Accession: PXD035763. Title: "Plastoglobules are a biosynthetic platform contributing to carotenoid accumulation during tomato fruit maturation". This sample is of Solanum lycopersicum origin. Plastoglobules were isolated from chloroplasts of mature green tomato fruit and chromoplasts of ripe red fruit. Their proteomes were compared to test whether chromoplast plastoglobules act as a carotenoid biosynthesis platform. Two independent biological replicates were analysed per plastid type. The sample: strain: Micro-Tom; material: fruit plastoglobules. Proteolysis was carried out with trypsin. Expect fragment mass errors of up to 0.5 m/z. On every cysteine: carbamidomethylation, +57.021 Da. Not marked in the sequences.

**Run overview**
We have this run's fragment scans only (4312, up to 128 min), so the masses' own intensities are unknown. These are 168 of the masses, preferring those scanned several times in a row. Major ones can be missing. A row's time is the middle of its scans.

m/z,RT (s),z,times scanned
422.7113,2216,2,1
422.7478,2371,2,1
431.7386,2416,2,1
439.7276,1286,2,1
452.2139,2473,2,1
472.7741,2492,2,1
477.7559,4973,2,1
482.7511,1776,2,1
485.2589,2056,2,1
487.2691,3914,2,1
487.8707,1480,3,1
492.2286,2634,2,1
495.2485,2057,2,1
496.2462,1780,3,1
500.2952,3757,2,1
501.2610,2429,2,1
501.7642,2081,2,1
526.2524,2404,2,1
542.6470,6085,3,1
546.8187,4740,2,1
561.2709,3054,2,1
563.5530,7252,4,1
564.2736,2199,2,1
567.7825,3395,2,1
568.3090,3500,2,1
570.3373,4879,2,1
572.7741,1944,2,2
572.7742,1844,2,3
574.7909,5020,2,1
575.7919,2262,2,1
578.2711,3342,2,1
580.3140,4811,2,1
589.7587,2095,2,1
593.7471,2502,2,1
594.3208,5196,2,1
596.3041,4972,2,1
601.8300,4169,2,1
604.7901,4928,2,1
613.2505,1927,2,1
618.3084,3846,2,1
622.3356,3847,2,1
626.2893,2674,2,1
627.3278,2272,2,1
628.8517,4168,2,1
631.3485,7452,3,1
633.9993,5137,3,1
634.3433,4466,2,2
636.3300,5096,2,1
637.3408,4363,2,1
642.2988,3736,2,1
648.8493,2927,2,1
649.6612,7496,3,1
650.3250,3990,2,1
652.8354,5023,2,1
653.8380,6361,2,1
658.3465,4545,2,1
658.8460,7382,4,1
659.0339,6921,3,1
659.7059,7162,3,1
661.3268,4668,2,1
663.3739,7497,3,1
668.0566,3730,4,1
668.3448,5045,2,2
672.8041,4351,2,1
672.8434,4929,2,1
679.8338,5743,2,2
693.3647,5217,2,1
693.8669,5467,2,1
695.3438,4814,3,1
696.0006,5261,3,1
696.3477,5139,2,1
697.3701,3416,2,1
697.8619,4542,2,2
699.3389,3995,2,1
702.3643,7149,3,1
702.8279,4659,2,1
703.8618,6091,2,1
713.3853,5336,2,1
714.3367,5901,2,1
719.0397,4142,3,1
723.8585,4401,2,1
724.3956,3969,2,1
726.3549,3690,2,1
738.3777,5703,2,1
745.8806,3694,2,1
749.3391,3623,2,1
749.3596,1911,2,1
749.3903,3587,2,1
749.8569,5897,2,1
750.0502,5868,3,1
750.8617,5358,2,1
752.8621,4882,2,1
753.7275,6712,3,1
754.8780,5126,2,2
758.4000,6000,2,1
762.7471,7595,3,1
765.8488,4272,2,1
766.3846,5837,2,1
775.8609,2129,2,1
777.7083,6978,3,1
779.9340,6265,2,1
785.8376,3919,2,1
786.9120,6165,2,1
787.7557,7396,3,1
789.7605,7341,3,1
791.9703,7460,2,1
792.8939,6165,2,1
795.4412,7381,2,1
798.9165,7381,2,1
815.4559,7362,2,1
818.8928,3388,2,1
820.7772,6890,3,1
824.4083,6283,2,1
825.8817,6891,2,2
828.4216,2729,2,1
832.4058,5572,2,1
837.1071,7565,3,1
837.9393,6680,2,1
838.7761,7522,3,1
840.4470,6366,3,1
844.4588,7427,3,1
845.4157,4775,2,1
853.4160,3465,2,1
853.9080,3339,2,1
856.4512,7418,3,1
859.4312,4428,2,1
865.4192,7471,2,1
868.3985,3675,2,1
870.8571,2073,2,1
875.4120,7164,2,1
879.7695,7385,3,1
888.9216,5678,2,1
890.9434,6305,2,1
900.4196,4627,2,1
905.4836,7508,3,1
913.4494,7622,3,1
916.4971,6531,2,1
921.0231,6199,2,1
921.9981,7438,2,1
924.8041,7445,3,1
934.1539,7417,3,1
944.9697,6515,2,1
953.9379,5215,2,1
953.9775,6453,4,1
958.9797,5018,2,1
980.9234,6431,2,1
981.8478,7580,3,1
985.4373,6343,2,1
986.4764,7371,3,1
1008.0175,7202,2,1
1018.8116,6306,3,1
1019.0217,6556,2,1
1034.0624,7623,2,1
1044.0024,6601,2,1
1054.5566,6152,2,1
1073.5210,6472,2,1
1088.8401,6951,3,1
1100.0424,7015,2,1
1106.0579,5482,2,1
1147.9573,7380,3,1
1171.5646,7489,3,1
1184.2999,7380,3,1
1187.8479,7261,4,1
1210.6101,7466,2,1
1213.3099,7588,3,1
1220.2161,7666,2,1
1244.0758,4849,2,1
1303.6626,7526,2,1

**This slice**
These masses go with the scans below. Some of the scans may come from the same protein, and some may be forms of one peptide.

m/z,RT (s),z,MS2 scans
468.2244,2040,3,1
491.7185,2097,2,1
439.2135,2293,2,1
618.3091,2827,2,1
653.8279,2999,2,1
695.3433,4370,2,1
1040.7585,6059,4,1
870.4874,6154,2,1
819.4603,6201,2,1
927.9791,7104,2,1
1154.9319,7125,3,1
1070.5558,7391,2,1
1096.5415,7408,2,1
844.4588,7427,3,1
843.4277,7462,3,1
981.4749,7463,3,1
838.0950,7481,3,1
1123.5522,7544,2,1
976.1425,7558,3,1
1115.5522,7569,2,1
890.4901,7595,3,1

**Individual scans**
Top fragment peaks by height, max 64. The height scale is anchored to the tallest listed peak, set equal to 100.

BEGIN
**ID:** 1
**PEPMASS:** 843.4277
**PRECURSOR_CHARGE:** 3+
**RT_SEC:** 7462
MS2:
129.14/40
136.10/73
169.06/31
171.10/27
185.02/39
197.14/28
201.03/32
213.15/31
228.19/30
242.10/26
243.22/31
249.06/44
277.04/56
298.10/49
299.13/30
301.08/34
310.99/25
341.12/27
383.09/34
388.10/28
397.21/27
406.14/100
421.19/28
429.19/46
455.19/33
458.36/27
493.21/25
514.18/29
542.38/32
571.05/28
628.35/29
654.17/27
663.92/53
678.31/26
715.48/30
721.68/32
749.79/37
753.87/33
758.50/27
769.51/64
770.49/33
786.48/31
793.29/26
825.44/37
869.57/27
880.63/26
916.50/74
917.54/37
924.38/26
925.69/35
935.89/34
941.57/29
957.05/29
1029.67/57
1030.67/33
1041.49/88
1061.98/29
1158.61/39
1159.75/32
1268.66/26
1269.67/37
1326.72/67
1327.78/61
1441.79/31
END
Suggested sequence: M(+15.99)EELELYYDPAELFGGLLKGPK
Est. probability: 0.99
Protein: Pathogen-related protein-like (A0A3Q7EWZ3)
Annotation: y1-H2O = 129.14, immonium Y = 136.10, a2 = 249.06, b2 = 277.04, y3 = 301.08, b3-H2O = 388.10, b3 = 406.14, y4 = 429.19, y5 = 542.38, y13++ = 663.92, y14++ = 721.68, y8 = 769.51, y8 13C = 770.49, b14++ = 880.63, y9 = 916.50, y9 13C = 917.54, b7 = 924.38, y10 = 1029.67, y10 13C = 1030.67, b18-H2O++ = 1041.49, y19++ = 1061.98, y11 = 1158.61, y11 13C = 1159.75, y13 = 1326.72, y13 13C = 1327.78, y14 = 1441.79

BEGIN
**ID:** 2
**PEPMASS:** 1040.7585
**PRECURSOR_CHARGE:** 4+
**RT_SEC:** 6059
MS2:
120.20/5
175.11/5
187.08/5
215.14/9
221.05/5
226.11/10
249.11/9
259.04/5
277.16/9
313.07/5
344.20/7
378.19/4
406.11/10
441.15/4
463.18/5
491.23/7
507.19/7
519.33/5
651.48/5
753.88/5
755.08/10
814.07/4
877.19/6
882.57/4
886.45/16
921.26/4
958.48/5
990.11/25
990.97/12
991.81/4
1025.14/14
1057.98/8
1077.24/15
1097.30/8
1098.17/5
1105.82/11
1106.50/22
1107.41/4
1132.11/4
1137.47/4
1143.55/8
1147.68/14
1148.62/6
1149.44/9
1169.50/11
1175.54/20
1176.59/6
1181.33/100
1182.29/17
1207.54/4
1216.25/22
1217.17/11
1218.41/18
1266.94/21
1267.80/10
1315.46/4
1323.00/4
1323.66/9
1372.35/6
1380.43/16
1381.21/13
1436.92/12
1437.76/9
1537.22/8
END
Suggested sequence: ITFEEPQSGVTVINLTHTDVPEEDRYGNATVVENTER
Est. probability: 0.99
Protein: Activator of Hsp90 ATPase AHSA1-like N-terminal domain-containing protein (LOC101256232, A0A3Q7IJV9)
Annotation: immonium F = 120.20, y1 = 175.11, a2 = 187.08, b2 = 215.14, b3-H2O = 344.20, b4 = 491.23, y4 = 519.33, y13++ = 755.08, y23+++ = 882.57, y25+++ = 958.48, y17++ = 990.11, y27+++ = 1025.14, y28+++ = 1057.98, y29+++ = 1077.24, y19++ = 1097.30, y20++ = 1147.68, y32+++ = 1181.33, y21++ = 1216.25, y22++ or y34+++ = 1266.94, y23++ = 1323.00, y24++ = 1380.43, y25++ = 1436.92, y27++ = 1537.22

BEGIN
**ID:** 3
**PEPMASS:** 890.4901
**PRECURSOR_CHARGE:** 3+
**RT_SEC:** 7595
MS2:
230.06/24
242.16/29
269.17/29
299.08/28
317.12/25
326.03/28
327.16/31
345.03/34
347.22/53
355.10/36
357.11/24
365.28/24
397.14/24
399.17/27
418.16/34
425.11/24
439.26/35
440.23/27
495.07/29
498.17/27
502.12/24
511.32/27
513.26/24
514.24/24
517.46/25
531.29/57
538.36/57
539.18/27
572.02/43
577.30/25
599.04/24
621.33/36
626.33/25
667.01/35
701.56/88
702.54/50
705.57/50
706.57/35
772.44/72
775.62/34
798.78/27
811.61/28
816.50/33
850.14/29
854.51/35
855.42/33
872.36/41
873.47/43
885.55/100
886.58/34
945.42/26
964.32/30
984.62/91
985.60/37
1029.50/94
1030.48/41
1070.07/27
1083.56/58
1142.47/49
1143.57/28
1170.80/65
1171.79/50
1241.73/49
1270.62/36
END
Suggested sequence: TSHLVFNDDIQGTASVVLAGLIASLK
Est. probability: 0.99
Protein: Malic enzyme (LeME2, O04936)
Annotation: y2-H2O = 242.16, b3 = 326.03, y3 = 347.22, y4 = 418.16, b4 = 439.26, y5-H2O = 513.26, y5-NH3 = 514.24, y5 = 531.29, b5 = 538.36, b5 13C = 539.18, b10++ = 572.02, y13++ = 621.33, y6-H2O = 626.33, y7 = 701.56, y7 13C = 702.54, y8 = 772.44, y9 = 885.55, y9 13C = 886.58, y10 = 984.62, y10 13C = 985.60, b9 = 1029.50, b9 13C = 1030.48, b21++ = 1070.07, y11 = 1083.56, b10 = 1142.47, b10 13C = 1143.57, y12 = 1170.80, y12 13C = 1171.79, y13 = 1241.73, b11 = 1270.62

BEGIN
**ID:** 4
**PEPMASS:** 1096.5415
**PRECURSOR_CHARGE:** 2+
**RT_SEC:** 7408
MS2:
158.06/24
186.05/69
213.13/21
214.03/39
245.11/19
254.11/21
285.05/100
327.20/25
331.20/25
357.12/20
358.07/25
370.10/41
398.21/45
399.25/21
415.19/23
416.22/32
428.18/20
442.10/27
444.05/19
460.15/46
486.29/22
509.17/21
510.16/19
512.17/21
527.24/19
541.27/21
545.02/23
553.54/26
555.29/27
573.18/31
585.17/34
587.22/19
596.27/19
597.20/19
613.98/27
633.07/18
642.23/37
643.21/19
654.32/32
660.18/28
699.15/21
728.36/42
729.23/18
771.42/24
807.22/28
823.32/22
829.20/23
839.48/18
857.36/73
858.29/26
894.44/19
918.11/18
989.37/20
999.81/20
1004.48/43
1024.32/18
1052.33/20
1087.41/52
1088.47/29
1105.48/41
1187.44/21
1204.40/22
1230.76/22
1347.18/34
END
Suggested sequence: VANIESGGEFTVSGADEIVNAL
Est. probability: 0.90
Protein: Glutaredoxin-dependent peroxiredoxin (TPx1, Q7Y240)
Annotation: b3 = 285.05, b4 = 398.21, y4 = 416.22, b5-H2O = 509.17, b5 = 527.24, b6-H2O = 596.27, b6-NH3 = 597.20, b7-NH3 = 654.32, b8 = 728.36, b8 13C = 729.23, b9 = 857.36, b9 13C = 858.29, b10 = 1004.48, b11 = 1105.48, b12-NH3 = 1187.44

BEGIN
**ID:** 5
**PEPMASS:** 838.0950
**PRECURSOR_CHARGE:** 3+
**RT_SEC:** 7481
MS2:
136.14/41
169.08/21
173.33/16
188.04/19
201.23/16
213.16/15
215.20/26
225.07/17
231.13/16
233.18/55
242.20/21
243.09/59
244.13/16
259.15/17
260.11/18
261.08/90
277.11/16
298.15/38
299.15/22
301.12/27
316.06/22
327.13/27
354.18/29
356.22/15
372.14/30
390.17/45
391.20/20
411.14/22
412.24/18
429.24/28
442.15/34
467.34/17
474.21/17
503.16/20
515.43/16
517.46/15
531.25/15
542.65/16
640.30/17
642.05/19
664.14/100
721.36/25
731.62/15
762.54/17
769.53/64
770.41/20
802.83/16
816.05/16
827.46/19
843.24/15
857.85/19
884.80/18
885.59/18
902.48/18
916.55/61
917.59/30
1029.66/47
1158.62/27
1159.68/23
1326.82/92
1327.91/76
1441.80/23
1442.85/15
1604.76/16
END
Relative to scan 1, the neutral mass is about 16.00 Da lighter. The peaks in common include scan 1's y8, y9, y10, y11, y13, y13++, y14 and y14++. Shifted by that mass: scan 1's b2 to 261.08, b3 to 390.17.
Suggested sequence: MEELELYYDPAELFGGLLKGPK
Est. probability: 0.99
Protein: Pathogen-related protein-like (A0A3Q7EWZ3)
Annotation: immonium Y = 136.14, y4++ = 215.20, a2 = 233.18, b2-H2O = 243.09, y2 = 244.13, b2 = 261.08, y3 = 301.12, b3-H2O = 372.14, b3 = 390.17, y4 = 429.24, b4 = 503.16, y10++ = 515.43, y13++ = 664.14, y14++ = 721.36, y8 = 769.53, y8 13C = 770.41, y15++ = 802.83, y16++ = 884.80, y9 = 916.55, y9 13C = 917.59, y10 = 1029.66, y11 = 1158.62, y11 13C = 1159.68, y13 = 1326.82, y13 13C = 1327.91, y14 = 1441.80, y14 13C = 1442.85, y15 = 1604.76

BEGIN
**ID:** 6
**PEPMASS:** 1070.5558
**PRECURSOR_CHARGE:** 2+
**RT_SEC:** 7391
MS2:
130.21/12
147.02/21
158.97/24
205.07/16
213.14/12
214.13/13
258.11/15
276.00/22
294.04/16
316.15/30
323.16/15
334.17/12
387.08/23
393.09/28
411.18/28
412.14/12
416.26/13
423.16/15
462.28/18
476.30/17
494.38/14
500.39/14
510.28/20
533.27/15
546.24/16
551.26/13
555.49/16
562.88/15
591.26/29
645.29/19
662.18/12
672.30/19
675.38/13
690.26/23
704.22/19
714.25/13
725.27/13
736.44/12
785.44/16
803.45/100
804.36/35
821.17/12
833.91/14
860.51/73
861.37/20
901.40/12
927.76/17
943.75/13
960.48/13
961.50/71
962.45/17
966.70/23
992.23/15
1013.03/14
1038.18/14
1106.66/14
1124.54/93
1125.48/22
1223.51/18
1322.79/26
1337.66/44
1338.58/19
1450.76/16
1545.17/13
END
Suggested sequence: GFAWEVINVYTGPPVVTYK
Est. probability: 0.99
Protein: Pathogen-related protein-like (A0A3Q7EWZ3)
Annotation: y1 = 147.02, immonium W = 158.97, b2 = 205.07, b3-H2O = 258.11, b3 = 276.00, y3 = 411.18, b4 = 462.28, y4 = 510.28, y10++ = 562.88, b5 = 591.26, b6-H2O = 672.30, b6 = 690.26, y7-H2O or b7-H2O = 785.44, y7 = 803.45, y7 13C = 804.36, y8 = 860.51, y8 13C = 861.37, y9 = 961.50, y9 13C = 962.45, y10 = 1124.54, y10 13C = 1125.48, y11 = 1223.51, y12 = 1337.66, y12 13C = 1338.58, y13 = 1450.76

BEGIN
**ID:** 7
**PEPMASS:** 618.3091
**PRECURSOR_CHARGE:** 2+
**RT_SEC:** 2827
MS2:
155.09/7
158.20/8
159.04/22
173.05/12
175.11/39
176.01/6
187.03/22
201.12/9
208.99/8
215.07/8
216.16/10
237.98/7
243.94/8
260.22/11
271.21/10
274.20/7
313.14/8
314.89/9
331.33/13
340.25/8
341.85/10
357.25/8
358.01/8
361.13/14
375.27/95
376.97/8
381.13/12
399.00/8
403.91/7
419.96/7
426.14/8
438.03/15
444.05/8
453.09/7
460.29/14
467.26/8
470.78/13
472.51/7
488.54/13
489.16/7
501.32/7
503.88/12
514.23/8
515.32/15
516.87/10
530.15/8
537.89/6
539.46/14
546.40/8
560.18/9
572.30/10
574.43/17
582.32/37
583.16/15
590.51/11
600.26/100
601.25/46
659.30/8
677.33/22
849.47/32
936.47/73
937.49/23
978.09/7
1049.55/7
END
Suggested sequence: DAISGDSTQTIK
Est. probability: 0.99
Protein: Heat shock protein 70 (HSP70, A0A3Q7ITL4)
Annotation: a2 = 159.04, b2 = 187.03, y2 = 260.22, y3 = 361.13, b5-H2O = 426.14, b5 = 444.05, y4 = 489.16, y5-H2O = 572.30, y6-H2O = 659.30, y6 = 677.33, y8 = 849.47, y9 = 936.47, y9 13C = 937.49, y10 = 1049.55

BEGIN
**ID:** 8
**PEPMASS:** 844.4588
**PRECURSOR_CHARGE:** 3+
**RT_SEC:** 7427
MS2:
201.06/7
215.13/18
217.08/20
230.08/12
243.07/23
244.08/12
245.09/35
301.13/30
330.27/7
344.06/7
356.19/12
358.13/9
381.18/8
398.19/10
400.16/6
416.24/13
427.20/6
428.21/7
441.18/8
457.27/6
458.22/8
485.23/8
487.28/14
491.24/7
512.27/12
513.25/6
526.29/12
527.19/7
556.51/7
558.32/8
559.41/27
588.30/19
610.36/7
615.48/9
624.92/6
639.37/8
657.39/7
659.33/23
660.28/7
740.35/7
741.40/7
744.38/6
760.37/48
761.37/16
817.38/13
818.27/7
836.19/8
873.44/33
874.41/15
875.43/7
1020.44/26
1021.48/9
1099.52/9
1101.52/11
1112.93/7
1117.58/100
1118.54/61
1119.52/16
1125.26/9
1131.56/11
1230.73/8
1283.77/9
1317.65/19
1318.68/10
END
Suggested sequence: IELSTLTQTNISLPFITATADGPK
Est. probability: 0.99
Protein: Heat shock protein 70 (HSP70, A0A3Q7ITL4)
Annotation: a2 = 215.13, b2 = 243.07, y3 = 301.13, y7++ = 330.27, b3 = 356.19, y8++ = 381.18, y4-H2O = 398.19, y4 = 416.24, y5 = 487.28, b5-H2O = 526.29, y11++ = 559.41, y6 = 588.30, b6-H2O = 639.37, b6 = 657.39, y7 = 659.33, y7 13C = 660.28, b7-H2O = 740.35, y8 = 760.37, y8 13C = 761.37, y9 = 873.44, y9 13C = 874.41, y10 = 1020.44, y10 13C = 1021.48, y11-H2O = 1099.52, b10 = 1101.52, y11 = 1117.58, y11 13C = 1118.54, y12 = 1230.73, y13 = 1317.65, y13 13C = 1318.68

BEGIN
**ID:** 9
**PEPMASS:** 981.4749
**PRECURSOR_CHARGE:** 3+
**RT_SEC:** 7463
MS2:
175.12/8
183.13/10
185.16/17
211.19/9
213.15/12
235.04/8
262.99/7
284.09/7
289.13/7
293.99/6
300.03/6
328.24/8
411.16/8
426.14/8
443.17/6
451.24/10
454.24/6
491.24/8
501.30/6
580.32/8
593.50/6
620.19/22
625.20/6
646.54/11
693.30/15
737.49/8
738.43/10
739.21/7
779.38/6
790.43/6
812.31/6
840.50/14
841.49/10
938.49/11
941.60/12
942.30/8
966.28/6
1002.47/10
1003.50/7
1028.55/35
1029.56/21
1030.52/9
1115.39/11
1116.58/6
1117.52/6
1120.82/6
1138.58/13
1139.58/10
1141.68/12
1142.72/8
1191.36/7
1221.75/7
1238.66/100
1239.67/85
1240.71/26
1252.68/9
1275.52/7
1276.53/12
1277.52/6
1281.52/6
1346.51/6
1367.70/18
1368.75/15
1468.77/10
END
Suggested sequence: LVDEFNHM(+15.99)LCQATEPLSTFLEYIR
Est. probability: 0.98
Protein: V-type proton ATPase subunit (LOC101264386, A0A3Q7IM60)
Annotation: y1 = 175.12, a2 = 185.16, b2 = 213.15, b3 = 328.24, y3 = 451.24, y4 = 580.32, y5 = 693.30, b13-H2O++ = 779.38, y6 = 840.50, y6 13C = 841.49, y7 = 941.60, b8 = 1002.47, b8 13C = 1003.50, y8 = 1028.55, y8 13C = 1029.56, b9 = 1115.39, y9 = 1141.68, y9 13C = 1142.72, y10 = 1238.66, y10 13C = 1239.67, b10 = 1275.52, y11 = 1367.70, y11 13C = 1368.75, y12 = 1468.77

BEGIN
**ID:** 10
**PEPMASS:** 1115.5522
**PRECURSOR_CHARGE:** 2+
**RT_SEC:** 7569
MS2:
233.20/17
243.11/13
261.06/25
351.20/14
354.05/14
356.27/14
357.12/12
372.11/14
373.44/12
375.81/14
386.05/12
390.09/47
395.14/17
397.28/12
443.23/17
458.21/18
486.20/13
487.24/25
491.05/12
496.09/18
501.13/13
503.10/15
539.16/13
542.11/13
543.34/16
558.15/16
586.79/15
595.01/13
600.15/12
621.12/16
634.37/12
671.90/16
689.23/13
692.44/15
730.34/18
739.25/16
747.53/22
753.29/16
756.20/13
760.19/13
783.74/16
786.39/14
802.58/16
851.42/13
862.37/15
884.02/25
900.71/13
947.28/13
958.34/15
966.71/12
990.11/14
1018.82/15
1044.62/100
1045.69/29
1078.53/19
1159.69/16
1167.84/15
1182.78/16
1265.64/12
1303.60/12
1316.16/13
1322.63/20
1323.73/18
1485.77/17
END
Relative to scan 5, the neutral mass is about 282.17 Da lighter. Shared peaks include scan 5's b2, b3 and b4. Moved by the same mass: scan 5's y8 to 487.24 (y5 here), y9 to 634.37 (y6 here), y10 to 747.53 (y7 here), y13 to 1044.62 (y10 here), y14 to 1159.69 (y11 here).
Suggested sequence: MEELELYYDPAELFGGLLK
Est. probability: 0.99
Protein: Pathogen-related protein-like (A0A3Q7EWZ3)
Annotation: b2-H2O = 243.11, b2 = 261.06, y3-NH3 = 356.27, b3-H2O = 372.11, b3 = 390.09, y5 = 487.24, b4 = 503.10, y6 = 634.37, y7 = 747.53, y10 = 1044.62, y10 13C = 1045.69, y11 = 1159.69, y12 = 1322.63, y12 13C = 1323.73, y13 = 1485.77

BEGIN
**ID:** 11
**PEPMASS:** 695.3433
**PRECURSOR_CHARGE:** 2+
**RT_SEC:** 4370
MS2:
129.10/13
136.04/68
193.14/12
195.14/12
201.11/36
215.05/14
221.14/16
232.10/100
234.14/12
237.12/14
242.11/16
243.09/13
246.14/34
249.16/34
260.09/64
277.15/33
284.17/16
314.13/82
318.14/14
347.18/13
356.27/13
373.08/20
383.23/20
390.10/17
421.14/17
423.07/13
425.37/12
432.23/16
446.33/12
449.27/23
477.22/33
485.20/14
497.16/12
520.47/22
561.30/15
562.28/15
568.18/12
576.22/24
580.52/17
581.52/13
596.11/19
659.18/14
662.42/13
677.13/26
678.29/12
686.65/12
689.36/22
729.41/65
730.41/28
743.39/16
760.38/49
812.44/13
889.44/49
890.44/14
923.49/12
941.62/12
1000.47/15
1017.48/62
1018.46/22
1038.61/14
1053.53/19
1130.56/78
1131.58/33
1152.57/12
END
Suggested sequence: CVLQEALQSDAR
Est. probability: 0.99
Protein: Peroxidase (LOC101254854, A0A3Q7IJN7)
Annotation: a2 = 232.10, b2-H2O = 242.11, y2 = 246.14, b2 = 260.09, b3 = 373.08, y5 = 576.22, y6 = 689.36, y7-NH3 = 743.39, y7 = 760.38, y8 = 889.44, y8 13C = 890.44, y9-NH3 = 1000.47, y9 = 1017.48, y9 13C = 1018.46, y10 = 1130.56, y10 13C = 1131.58

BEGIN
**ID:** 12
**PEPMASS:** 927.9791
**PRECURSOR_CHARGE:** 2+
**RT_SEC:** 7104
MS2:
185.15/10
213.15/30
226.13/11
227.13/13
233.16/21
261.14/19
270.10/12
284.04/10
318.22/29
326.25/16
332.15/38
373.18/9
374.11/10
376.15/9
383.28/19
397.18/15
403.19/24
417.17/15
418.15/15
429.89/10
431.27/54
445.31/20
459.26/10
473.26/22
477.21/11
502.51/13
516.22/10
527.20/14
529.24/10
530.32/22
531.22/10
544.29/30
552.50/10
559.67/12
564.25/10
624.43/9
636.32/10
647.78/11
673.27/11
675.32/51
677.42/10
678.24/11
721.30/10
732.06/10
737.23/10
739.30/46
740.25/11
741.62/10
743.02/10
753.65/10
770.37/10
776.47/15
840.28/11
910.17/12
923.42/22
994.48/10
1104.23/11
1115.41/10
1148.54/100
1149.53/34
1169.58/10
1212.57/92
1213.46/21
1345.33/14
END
Suggested sequence: VIIFAVPGAFTPTCSM(+15.99)K
Est. probability: 0.99
Protein: Glutaredoxin-dependent peroxiredoxin (TPx1, Q7Y240)
Annotation: a2 = 185.15, b2 = 213.15, b3 = 326.25, a4 = 445.31, b4 = 473.26, b5 = 544.29, y6-H2O = 721.30, y6 = 739.30, y6 13C = 740.25, y7 = 840.28, y10 = 1115.41, y11 = 1212.57, y11 13C = 1213.46

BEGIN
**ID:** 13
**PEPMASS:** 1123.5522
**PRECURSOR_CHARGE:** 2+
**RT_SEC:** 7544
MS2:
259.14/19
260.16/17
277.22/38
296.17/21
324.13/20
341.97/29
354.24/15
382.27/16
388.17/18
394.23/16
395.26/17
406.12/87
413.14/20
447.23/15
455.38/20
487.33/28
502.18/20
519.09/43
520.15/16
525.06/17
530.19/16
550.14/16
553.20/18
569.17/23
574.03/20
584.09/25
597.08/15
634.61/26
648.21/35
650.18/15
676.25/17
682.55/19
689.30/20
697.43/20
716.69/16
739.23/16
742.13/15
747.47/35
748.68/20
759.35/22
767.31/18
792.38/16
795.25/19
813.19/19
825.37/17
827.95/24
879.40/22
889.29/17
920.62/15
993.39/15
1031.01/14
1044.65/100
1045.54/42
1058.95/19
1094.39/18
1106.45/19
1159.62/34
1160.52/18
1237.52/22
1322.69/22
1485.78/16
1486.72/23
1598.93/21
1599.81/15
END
Against scan 10, this peptide measures about 16.00 Da heavier. Shared peaks include that scan's y5, y7, y10, y11, y12 and y13. Shifted by that mass: scan 10's b2 to 277.22, b3 to 406.12, b4 to 519.09.
Suggested sequence: M(+15.99)EELELYYDPAELFGGLLK
Est. probability: 0.99
Protein: Pathogen-related protein-like (A0A3Q7EWZ3)
Annotation: b2-H2O = 259.14, y2 = 260.16, b2 = 277.22, b3-H2O = 388.17, b3 = 406.12, y5 = 487.33, b4 = 519.09, b4 13C = 520.15, b5 = 648.21, y7 = 747.47, y10 = 1044.65, y10 13C = 1045.54, y11 = 1159.62, y11 13C = 1160.52, y12 = 1322.69, y13 = 1485.78, y14 = 1598.93, y14 13C = 1599.81

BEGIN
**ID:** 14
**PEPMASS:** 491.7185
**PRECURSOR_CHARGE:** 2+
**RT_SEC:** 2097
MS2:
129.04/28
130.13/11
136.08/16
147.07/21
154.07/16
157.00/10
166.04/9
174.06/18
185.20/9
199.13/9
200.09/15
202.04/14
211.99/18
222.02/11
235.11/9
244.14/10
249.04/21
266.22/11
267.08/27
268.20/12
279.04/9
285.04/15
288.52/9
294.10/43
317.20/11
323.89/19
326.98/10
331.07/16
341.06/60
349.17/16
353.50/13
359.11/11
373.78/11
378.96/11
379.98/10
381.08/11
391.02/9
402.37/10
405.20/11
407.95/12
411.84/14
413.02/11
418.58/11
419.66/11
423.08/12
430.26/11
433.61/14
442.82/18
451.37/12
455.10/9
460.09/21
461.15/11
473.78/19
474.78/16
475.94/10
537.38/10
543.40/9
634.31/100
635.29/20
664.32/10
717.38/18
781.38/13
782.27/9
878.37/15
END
Suggested sequence: NSM(+15.99)PNEFK
Est. probability: 0.99
Protein: Pathogen-related protein-like (A0A3Q7EWZ3)
Annotation: y1-H2O = 129.04, y1 = 147.07, a2 = 174.06, b2 = 202.04, y2 = 294.10, b3-H2O = 331.07, b3 = 349.17, y3-H2O = 405.20, y3 = 423.08, y4 = 537.38, y5 = 634.31, y5 13C = 635.29, y6 = 781.38, y6 13C = 782.27

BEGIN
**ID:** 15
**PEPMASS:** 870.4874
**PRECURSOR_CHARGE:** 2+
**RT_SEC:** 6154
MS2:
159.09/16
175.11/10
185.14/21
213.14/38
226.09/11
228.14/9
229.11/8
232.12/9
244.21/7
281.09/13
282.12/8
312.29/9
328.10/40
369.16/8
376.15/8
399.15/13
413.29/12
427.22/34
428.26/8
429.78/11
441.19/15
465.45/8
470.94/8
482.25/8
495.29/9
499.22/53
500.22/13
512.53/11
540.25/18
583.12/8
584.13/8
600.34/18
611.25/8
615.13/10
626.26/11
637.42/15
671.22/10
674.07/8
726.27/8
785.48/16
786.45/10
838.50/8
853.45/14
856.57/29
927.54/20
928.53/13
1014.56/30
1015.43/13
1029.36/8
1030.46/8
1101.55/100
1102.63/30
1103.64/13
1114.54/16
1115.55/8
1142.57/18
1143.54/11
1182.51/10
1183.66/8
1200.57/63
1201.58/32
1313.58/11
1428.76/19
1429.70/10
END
Suggested sequence: VLVDIVSSAANATPGLGR
Est. probability: 0.99
Protein: dynamin GTPase (LOC101256548, A0A3Q7IVH1)
Annotation: y1 = 175.11, a2 = 185.14, b2 = 213.14, y2 = 232.12, b3 = 312.29, a4 = 399.15, b4 = 427.22, b4 13C = 428.26, y5-NH3 = 482.25, y5 = 499.22, y5 13C = 500.22, b5 = 540.25, y6 = 600.34, y8 or a8 = 785.48, y9-H2O = 838.50, y10 = 927.54, y10 13C = 928.53, y11 = 1014.56, y11 13C = 1015.43, y12 = 1101.55, y12 13C = 1102.63, y13 = 1200.57, y13 13C = 1201.58, y14 = 1313.58, y15 = 1428.76, y15 13C = 1429.70

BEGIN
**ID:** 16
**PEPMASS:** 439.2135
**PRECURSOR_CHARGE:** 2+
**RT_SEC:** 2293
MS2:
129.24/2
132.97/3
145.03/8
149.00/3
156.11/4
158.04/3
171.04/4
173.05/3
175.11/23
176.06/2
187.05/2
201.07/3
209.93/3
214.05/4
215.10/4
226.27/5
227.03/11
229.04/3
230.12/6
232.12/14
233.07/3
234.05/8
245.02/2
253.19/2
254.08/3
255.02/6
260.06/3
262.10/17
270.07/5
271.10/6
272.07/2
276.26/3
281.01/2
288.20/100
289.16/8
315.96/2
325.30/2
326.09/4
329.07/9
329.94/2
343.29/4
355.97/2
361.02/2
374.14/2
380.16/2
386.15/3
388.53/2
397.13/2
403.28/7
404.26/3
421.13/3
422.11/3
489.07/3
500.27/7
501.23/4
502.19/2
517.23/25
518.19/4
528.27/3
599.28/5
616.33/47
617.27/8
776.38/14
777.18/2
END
Suggested sequence: TCVNDIR
Est. probability: 0.99
Protein: Pathogen-related protein-like (A0A3Q7EWZ3)
Annotation: y1 = 175.11, a2 = 234.05, b2 = 262.10, y2 = 288.20, y3 = 403.28, y4-NH3 = 500.27, y4 = 517.23, y4 13C = 518.19, y5-NH3 = 599.28, y5 = 616.33, y5 13C = 617.27, y6 = 776.38

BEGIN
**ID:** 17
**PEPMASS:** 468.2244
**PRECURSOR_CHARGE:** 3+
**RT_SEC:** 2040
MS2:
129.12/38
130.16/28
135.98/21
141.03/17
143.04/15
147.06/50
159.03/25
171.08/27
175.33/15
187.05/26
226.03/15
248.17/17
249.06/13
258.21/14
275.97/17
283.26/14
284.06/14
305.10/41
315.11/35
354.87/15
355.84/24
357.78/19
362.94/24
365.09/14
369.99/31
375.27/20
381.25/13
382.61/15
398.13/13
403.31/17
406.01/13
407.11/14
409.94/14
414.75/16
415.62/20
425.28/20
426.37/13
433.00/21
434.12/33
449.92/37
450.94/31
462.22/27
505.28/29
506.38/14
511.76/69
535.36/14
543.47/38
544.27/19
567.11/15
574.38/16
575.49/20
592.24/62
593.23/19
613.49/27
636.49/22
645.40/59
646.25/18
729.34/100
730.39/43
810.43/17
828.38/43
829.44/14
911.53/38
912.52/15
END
Suggested sequence: LGEQM(+15.99)VHSAEGTK
Est. probability: 0.99
Protein: dynamin GTPase (LOC101256548, A0A3Q7IVH1)
Annotation: y1-H2O = 129.12, a2 = 143.04, y1 = 147.06, b2 = 171.08, y2 = 248.17, y3 = 305.10, y7++ = 365.09, y8++ = 414.75, y4 = 434.12, b8++ = 449.92, precursor-H2O+++ = 462.22, y5 = 505.28, y6 = 592.24, y6 13C = 593.23, y12++ = 645.40, y7 = 729.34, y7 13C = 730.39, y8 = 828.38, y8 13C = 829.44

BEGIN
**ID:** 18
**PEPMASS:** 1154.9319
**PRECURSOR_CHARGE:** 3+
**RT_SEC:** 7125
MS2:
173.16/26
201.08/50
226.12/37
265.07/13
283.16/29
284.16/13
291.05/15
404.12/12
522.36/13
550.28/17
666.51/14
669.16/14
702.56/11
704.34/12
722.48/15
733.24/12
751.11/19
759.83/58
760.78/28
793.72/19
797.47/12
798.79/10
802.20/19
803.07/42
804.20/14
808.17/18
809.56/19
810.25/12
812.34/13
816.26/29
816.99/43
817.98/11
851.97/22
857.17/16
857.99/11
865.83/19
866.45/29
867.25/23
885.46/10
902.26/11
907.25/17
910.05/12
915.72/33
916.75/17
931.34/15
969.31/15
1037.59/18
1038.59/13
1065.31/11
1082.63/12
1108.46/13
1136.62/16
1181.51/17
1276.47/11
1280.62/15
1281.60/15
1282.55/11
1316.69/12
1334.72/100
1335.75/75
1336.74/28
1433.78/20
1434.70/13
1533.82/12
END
Suggested sequence: SLVPQGPAVGDVDGDGHTDIVVPTVSGNIYVLSGK
Est. probability: 0.90
Protein: DEX1 C-terminal domain-containing protein (LOC101254824, A0A3Q7HZ14)
Annotation: a2 = 173.16, b2 = 201.08, y3 = 291.05, y4 = 404.12, y6 = 666.51, b18++ = 851.97, y18++ = 931.34, y10 = 1037.59, y10 13C = 1038.59, b22++ = 1065.31, y11 = 1136.62, y13-H2O = 1316.69, y13 = 1334.72, y13 13C = 1335.75, y14 = 1433.78, y14 13C = 1434.70, y31++ = 1533.82

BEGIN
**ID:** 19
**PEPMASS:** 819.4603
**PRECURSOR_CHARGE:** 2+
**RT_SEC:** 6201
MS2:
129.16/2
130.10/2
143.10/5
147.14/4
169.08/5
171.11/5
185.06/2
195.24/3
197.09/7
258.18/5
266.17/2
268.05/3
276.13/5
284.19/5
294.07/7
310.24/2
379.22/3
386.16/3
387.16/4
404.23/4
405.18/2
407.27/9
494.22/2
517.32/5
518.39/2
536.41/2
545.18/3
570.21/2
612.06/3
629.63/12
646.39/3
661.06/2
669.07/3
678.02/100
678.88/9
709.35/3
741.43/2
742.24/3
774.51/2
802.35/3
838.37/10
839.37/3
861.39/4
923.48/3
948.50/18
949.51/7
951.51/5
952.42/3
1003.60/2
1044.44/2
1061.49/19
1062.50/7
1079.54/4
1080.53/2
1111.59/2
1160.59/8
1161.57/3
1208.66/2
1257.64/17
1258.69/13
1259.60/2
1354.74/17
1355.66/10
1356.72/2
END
Suggested sequence: GLLPPVISSQELQEK
Est. probability: 0.99
Protein: Malic enzyme (LeME2, O04936)
Annotation: y1-H2O = 129.16, a2 = 143.10, y1 = 147.14, b2 = 171.11, y2-H2O = 258.18, b3-H2O = 266.17, y2 = 276.13, b3 = 284.19, y3-H2O = 386.16, y3-NH3 = 387.16, y3 = 404.23, y4 = 517.32, y11++ = 629.63, y5 = 646.39, y12++ = 678.02, y6 = 774.51, y7 = 861.39, y8 = 948.50, y8 13C = 949.51, y9-NH3 = 1044.44, y9 = 1061.49, y9 13C = 1062.50, y10 = 1160.59, y10 13C = 1161.57, y11 = 1257.64, y11 13C = 1258.69, y12 = 1354.74, y12 13C = 1355.66

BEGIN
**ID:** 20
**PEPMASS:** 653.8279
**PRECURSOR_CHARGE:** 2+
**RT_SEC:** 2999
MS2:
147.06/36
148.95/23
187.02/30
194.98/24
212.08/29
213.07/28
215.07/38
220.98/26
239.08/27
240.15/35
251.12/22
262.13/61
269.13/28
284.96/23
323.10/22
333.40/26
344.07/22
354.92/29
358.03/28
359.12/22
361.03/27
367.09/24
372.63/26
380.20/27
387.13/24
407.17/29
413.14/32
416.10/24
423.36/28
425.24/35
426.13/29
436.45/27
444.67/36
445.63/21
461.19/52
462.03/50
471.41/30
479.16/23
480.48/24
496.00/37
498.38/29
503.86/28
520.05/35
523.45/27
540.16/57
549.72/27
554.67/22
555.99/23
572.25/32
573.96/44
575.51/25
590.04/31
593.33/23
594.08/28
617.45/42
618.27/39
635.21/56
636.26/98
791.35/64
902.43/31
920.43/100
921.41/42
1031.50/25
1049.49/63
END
Suggested sequence: GSLEETTQNSIK
Est. probability: 0.99
Protein: Pathogen-related protein-like (A0A3Q7EWZ3)
Annotation: y1 = 147.06, b3-H2O = 240.15, b4 = 387.13, y4 = 461.19, y7 = 791.35, y8 = 920.43, y8 13C = 921.41, y9-H2O = 1031.50, y9 = 1049.49

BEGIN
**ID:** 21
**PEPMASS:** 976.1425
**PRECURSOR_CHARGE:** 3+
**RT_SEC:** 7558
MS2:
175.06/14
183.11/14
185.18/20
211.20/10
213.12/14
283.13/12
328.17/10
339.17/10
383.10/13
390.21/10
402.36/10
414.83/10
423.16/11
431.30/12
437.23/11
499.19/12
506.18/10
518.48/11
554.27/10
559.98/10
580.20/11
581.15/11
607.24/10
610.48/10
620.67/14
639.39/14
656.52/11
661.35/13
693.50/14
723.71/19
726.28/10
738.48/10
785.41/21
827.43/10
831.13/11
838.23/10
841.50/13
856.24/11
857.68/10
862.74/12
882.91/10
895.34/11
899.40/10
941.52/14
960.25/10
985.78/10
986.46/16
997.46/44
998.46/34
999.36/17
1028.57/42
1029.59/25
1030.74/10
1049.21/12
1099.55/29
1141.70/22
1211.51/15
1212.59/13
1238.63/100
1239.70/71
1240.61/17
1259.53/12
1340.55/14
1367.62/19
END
Compared with scan 9, this peptide measures about 16.00 Da lighter. The peaks in common include that scan's b2, b3, y1, y4, y5, y7, y8 and y9. Moved by the same mass: that scan's b8 to 986.46, b9 to 1099.55, b10 to 1259.53.
Suggested sequence: LVDEFNHMLCQATEPLSTFLEYIR
Est. probability: 0.99
Protein: V-type proton ATPase subunit (LOC101264386, A0A3Q7IM60)
Annotation: y1 = 175.06, a2 = 185.18, b2 = 213.12, b3 = 328.17, y4 = 580.20, y5 = 693.50, a7 = 827.43, y7 = 941.52, b8 = 986.46, y8 = 1028.57, y8 13C = 1029.59, b9 = 1099.55, y9 = 1141.70, y10 or b21++ = 1238.63, b10 = 1259.53, y11 or b23-H2O++ = 1367.62

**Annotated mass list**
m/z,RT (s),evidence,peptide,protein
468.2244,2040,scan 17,LGEQM(+15.99)VHSAEGTK,dynamin GTPase (A0A3Q7IVH1)
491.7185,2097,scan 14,NSM(+15.99)PNEFK,Pathogen-related protein-like (A0A3Q7EWZ3)
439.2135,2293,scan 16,TCVNDIR,Pathogen-related protein-like (A0A3Q7EWZ3)
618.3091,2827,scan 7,DAISGDSTQTIK,HSP70
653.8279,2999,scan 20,GSLEETTQNSIK,Pathogen-related protein-like (A0A3Q7EWZ3)
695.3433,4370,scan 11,CVLQEALQSDAR,Peroxidase (A0A3Q7IJN7)
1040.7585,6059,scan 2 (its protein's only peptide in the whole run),ITFEEPQSGVTVINLTHTDVPEEDRYGNATVVENTER,Activator of Hsp90 ATPase AHSA1-like N-terminal domain-containing protein (A0A3Q7IJV9) (rests on one peptide)
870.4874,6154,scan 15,VLVDIVSSAANATPGLGR,dynamin GTPase (A0A3Q7IVH1)
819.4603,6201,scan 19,GLLPPVISSQELQEK,LeME2
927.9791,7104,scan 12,VIIFAVPGAFTPTCSM(+15.99)K,TPx1
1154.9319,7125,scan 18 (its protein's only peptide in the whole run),SLVPQGPAVGDVDGDGHTDIVVPTVSGNIYVLSGK,DEX1 C-terminal domain-containing protein (A0A3Q7HZ14) (rests on one peptide)
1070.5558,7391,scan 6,GFAWEVINVYTGPPVVTYK,Pathogen-related protein-like (A0A3Q7EWZ3)
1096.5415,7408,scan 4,VANIESGGEFTVSGADEIVNAL,TPx1
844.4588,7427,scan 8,IELSTLTQTNISLPFITATADGPK,HSP70
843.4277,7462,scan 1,M(+15.99)EELELYYDPAELFGGLLKGPK,Pathogen-related protein-like (A0A3Q7EWZ3)
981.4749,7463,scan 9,LVDEFNHM(+15.99)LCQATEPLSTFLEYIR,V-type proton ATPase subunit (A0A3Q7IM60)
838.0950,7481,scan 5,MEELELYYDPAELFGGLLKGPK,Pathogen-related protein-like (A0A3Q7EWZ3)
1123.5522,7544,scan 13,M(+15.99)EELELYYDPAELFGGLLK,Pathogen-related protein-like (A0A3Q7EWZ3)
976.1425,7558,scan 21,LVDEFNHMLCQATEPLSTFLEYIR,V-type proton ATPase subunit (A0A3Q7IM60)
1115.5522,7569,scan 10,MEELELYYDPAELFGGLLK,Pathogen-related protein-like (A0A3Q7EWZ3)
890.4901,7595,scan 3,TSHLVFNDDIQGTASVVLAGLIASLK,LeME2

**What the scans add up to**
- Scans 1, 5, 6, 10, 13, 14, 16 and 20: 6 peptides of Pathogen-related protein-like (A0A3Q7EWZ3). These scans cover residues 58-69, 79-85, 119-126, 149-167 and 204-225 of its 250 residues.
- Scans 3 and 19: 2 peptides of Malic enzyme (LeME2, O04936). These scans cover residues 67-81 and 286-311 of its 579 residues.
- Scans 4 and 12: 2 peptides of Glutaredoxin-dependent peroxiredoxin (TPx1, Q7Y240). These scans cover residues 38-54 and 141-162 of its 162 residues.
- Scans 7 and 8: 2 peptides of Heat shock protein 70 (HSP70, A0A3Q7ITL4). These scans cover residues 319-342 and 622-633 of its 692 residues.
- Scans 15 and 17: 2 peptides of dynamin GTPase (LOC101256548, A0A3Q7IVH1). These scans cover residues 325-337 and 437-454 of its 919 residues.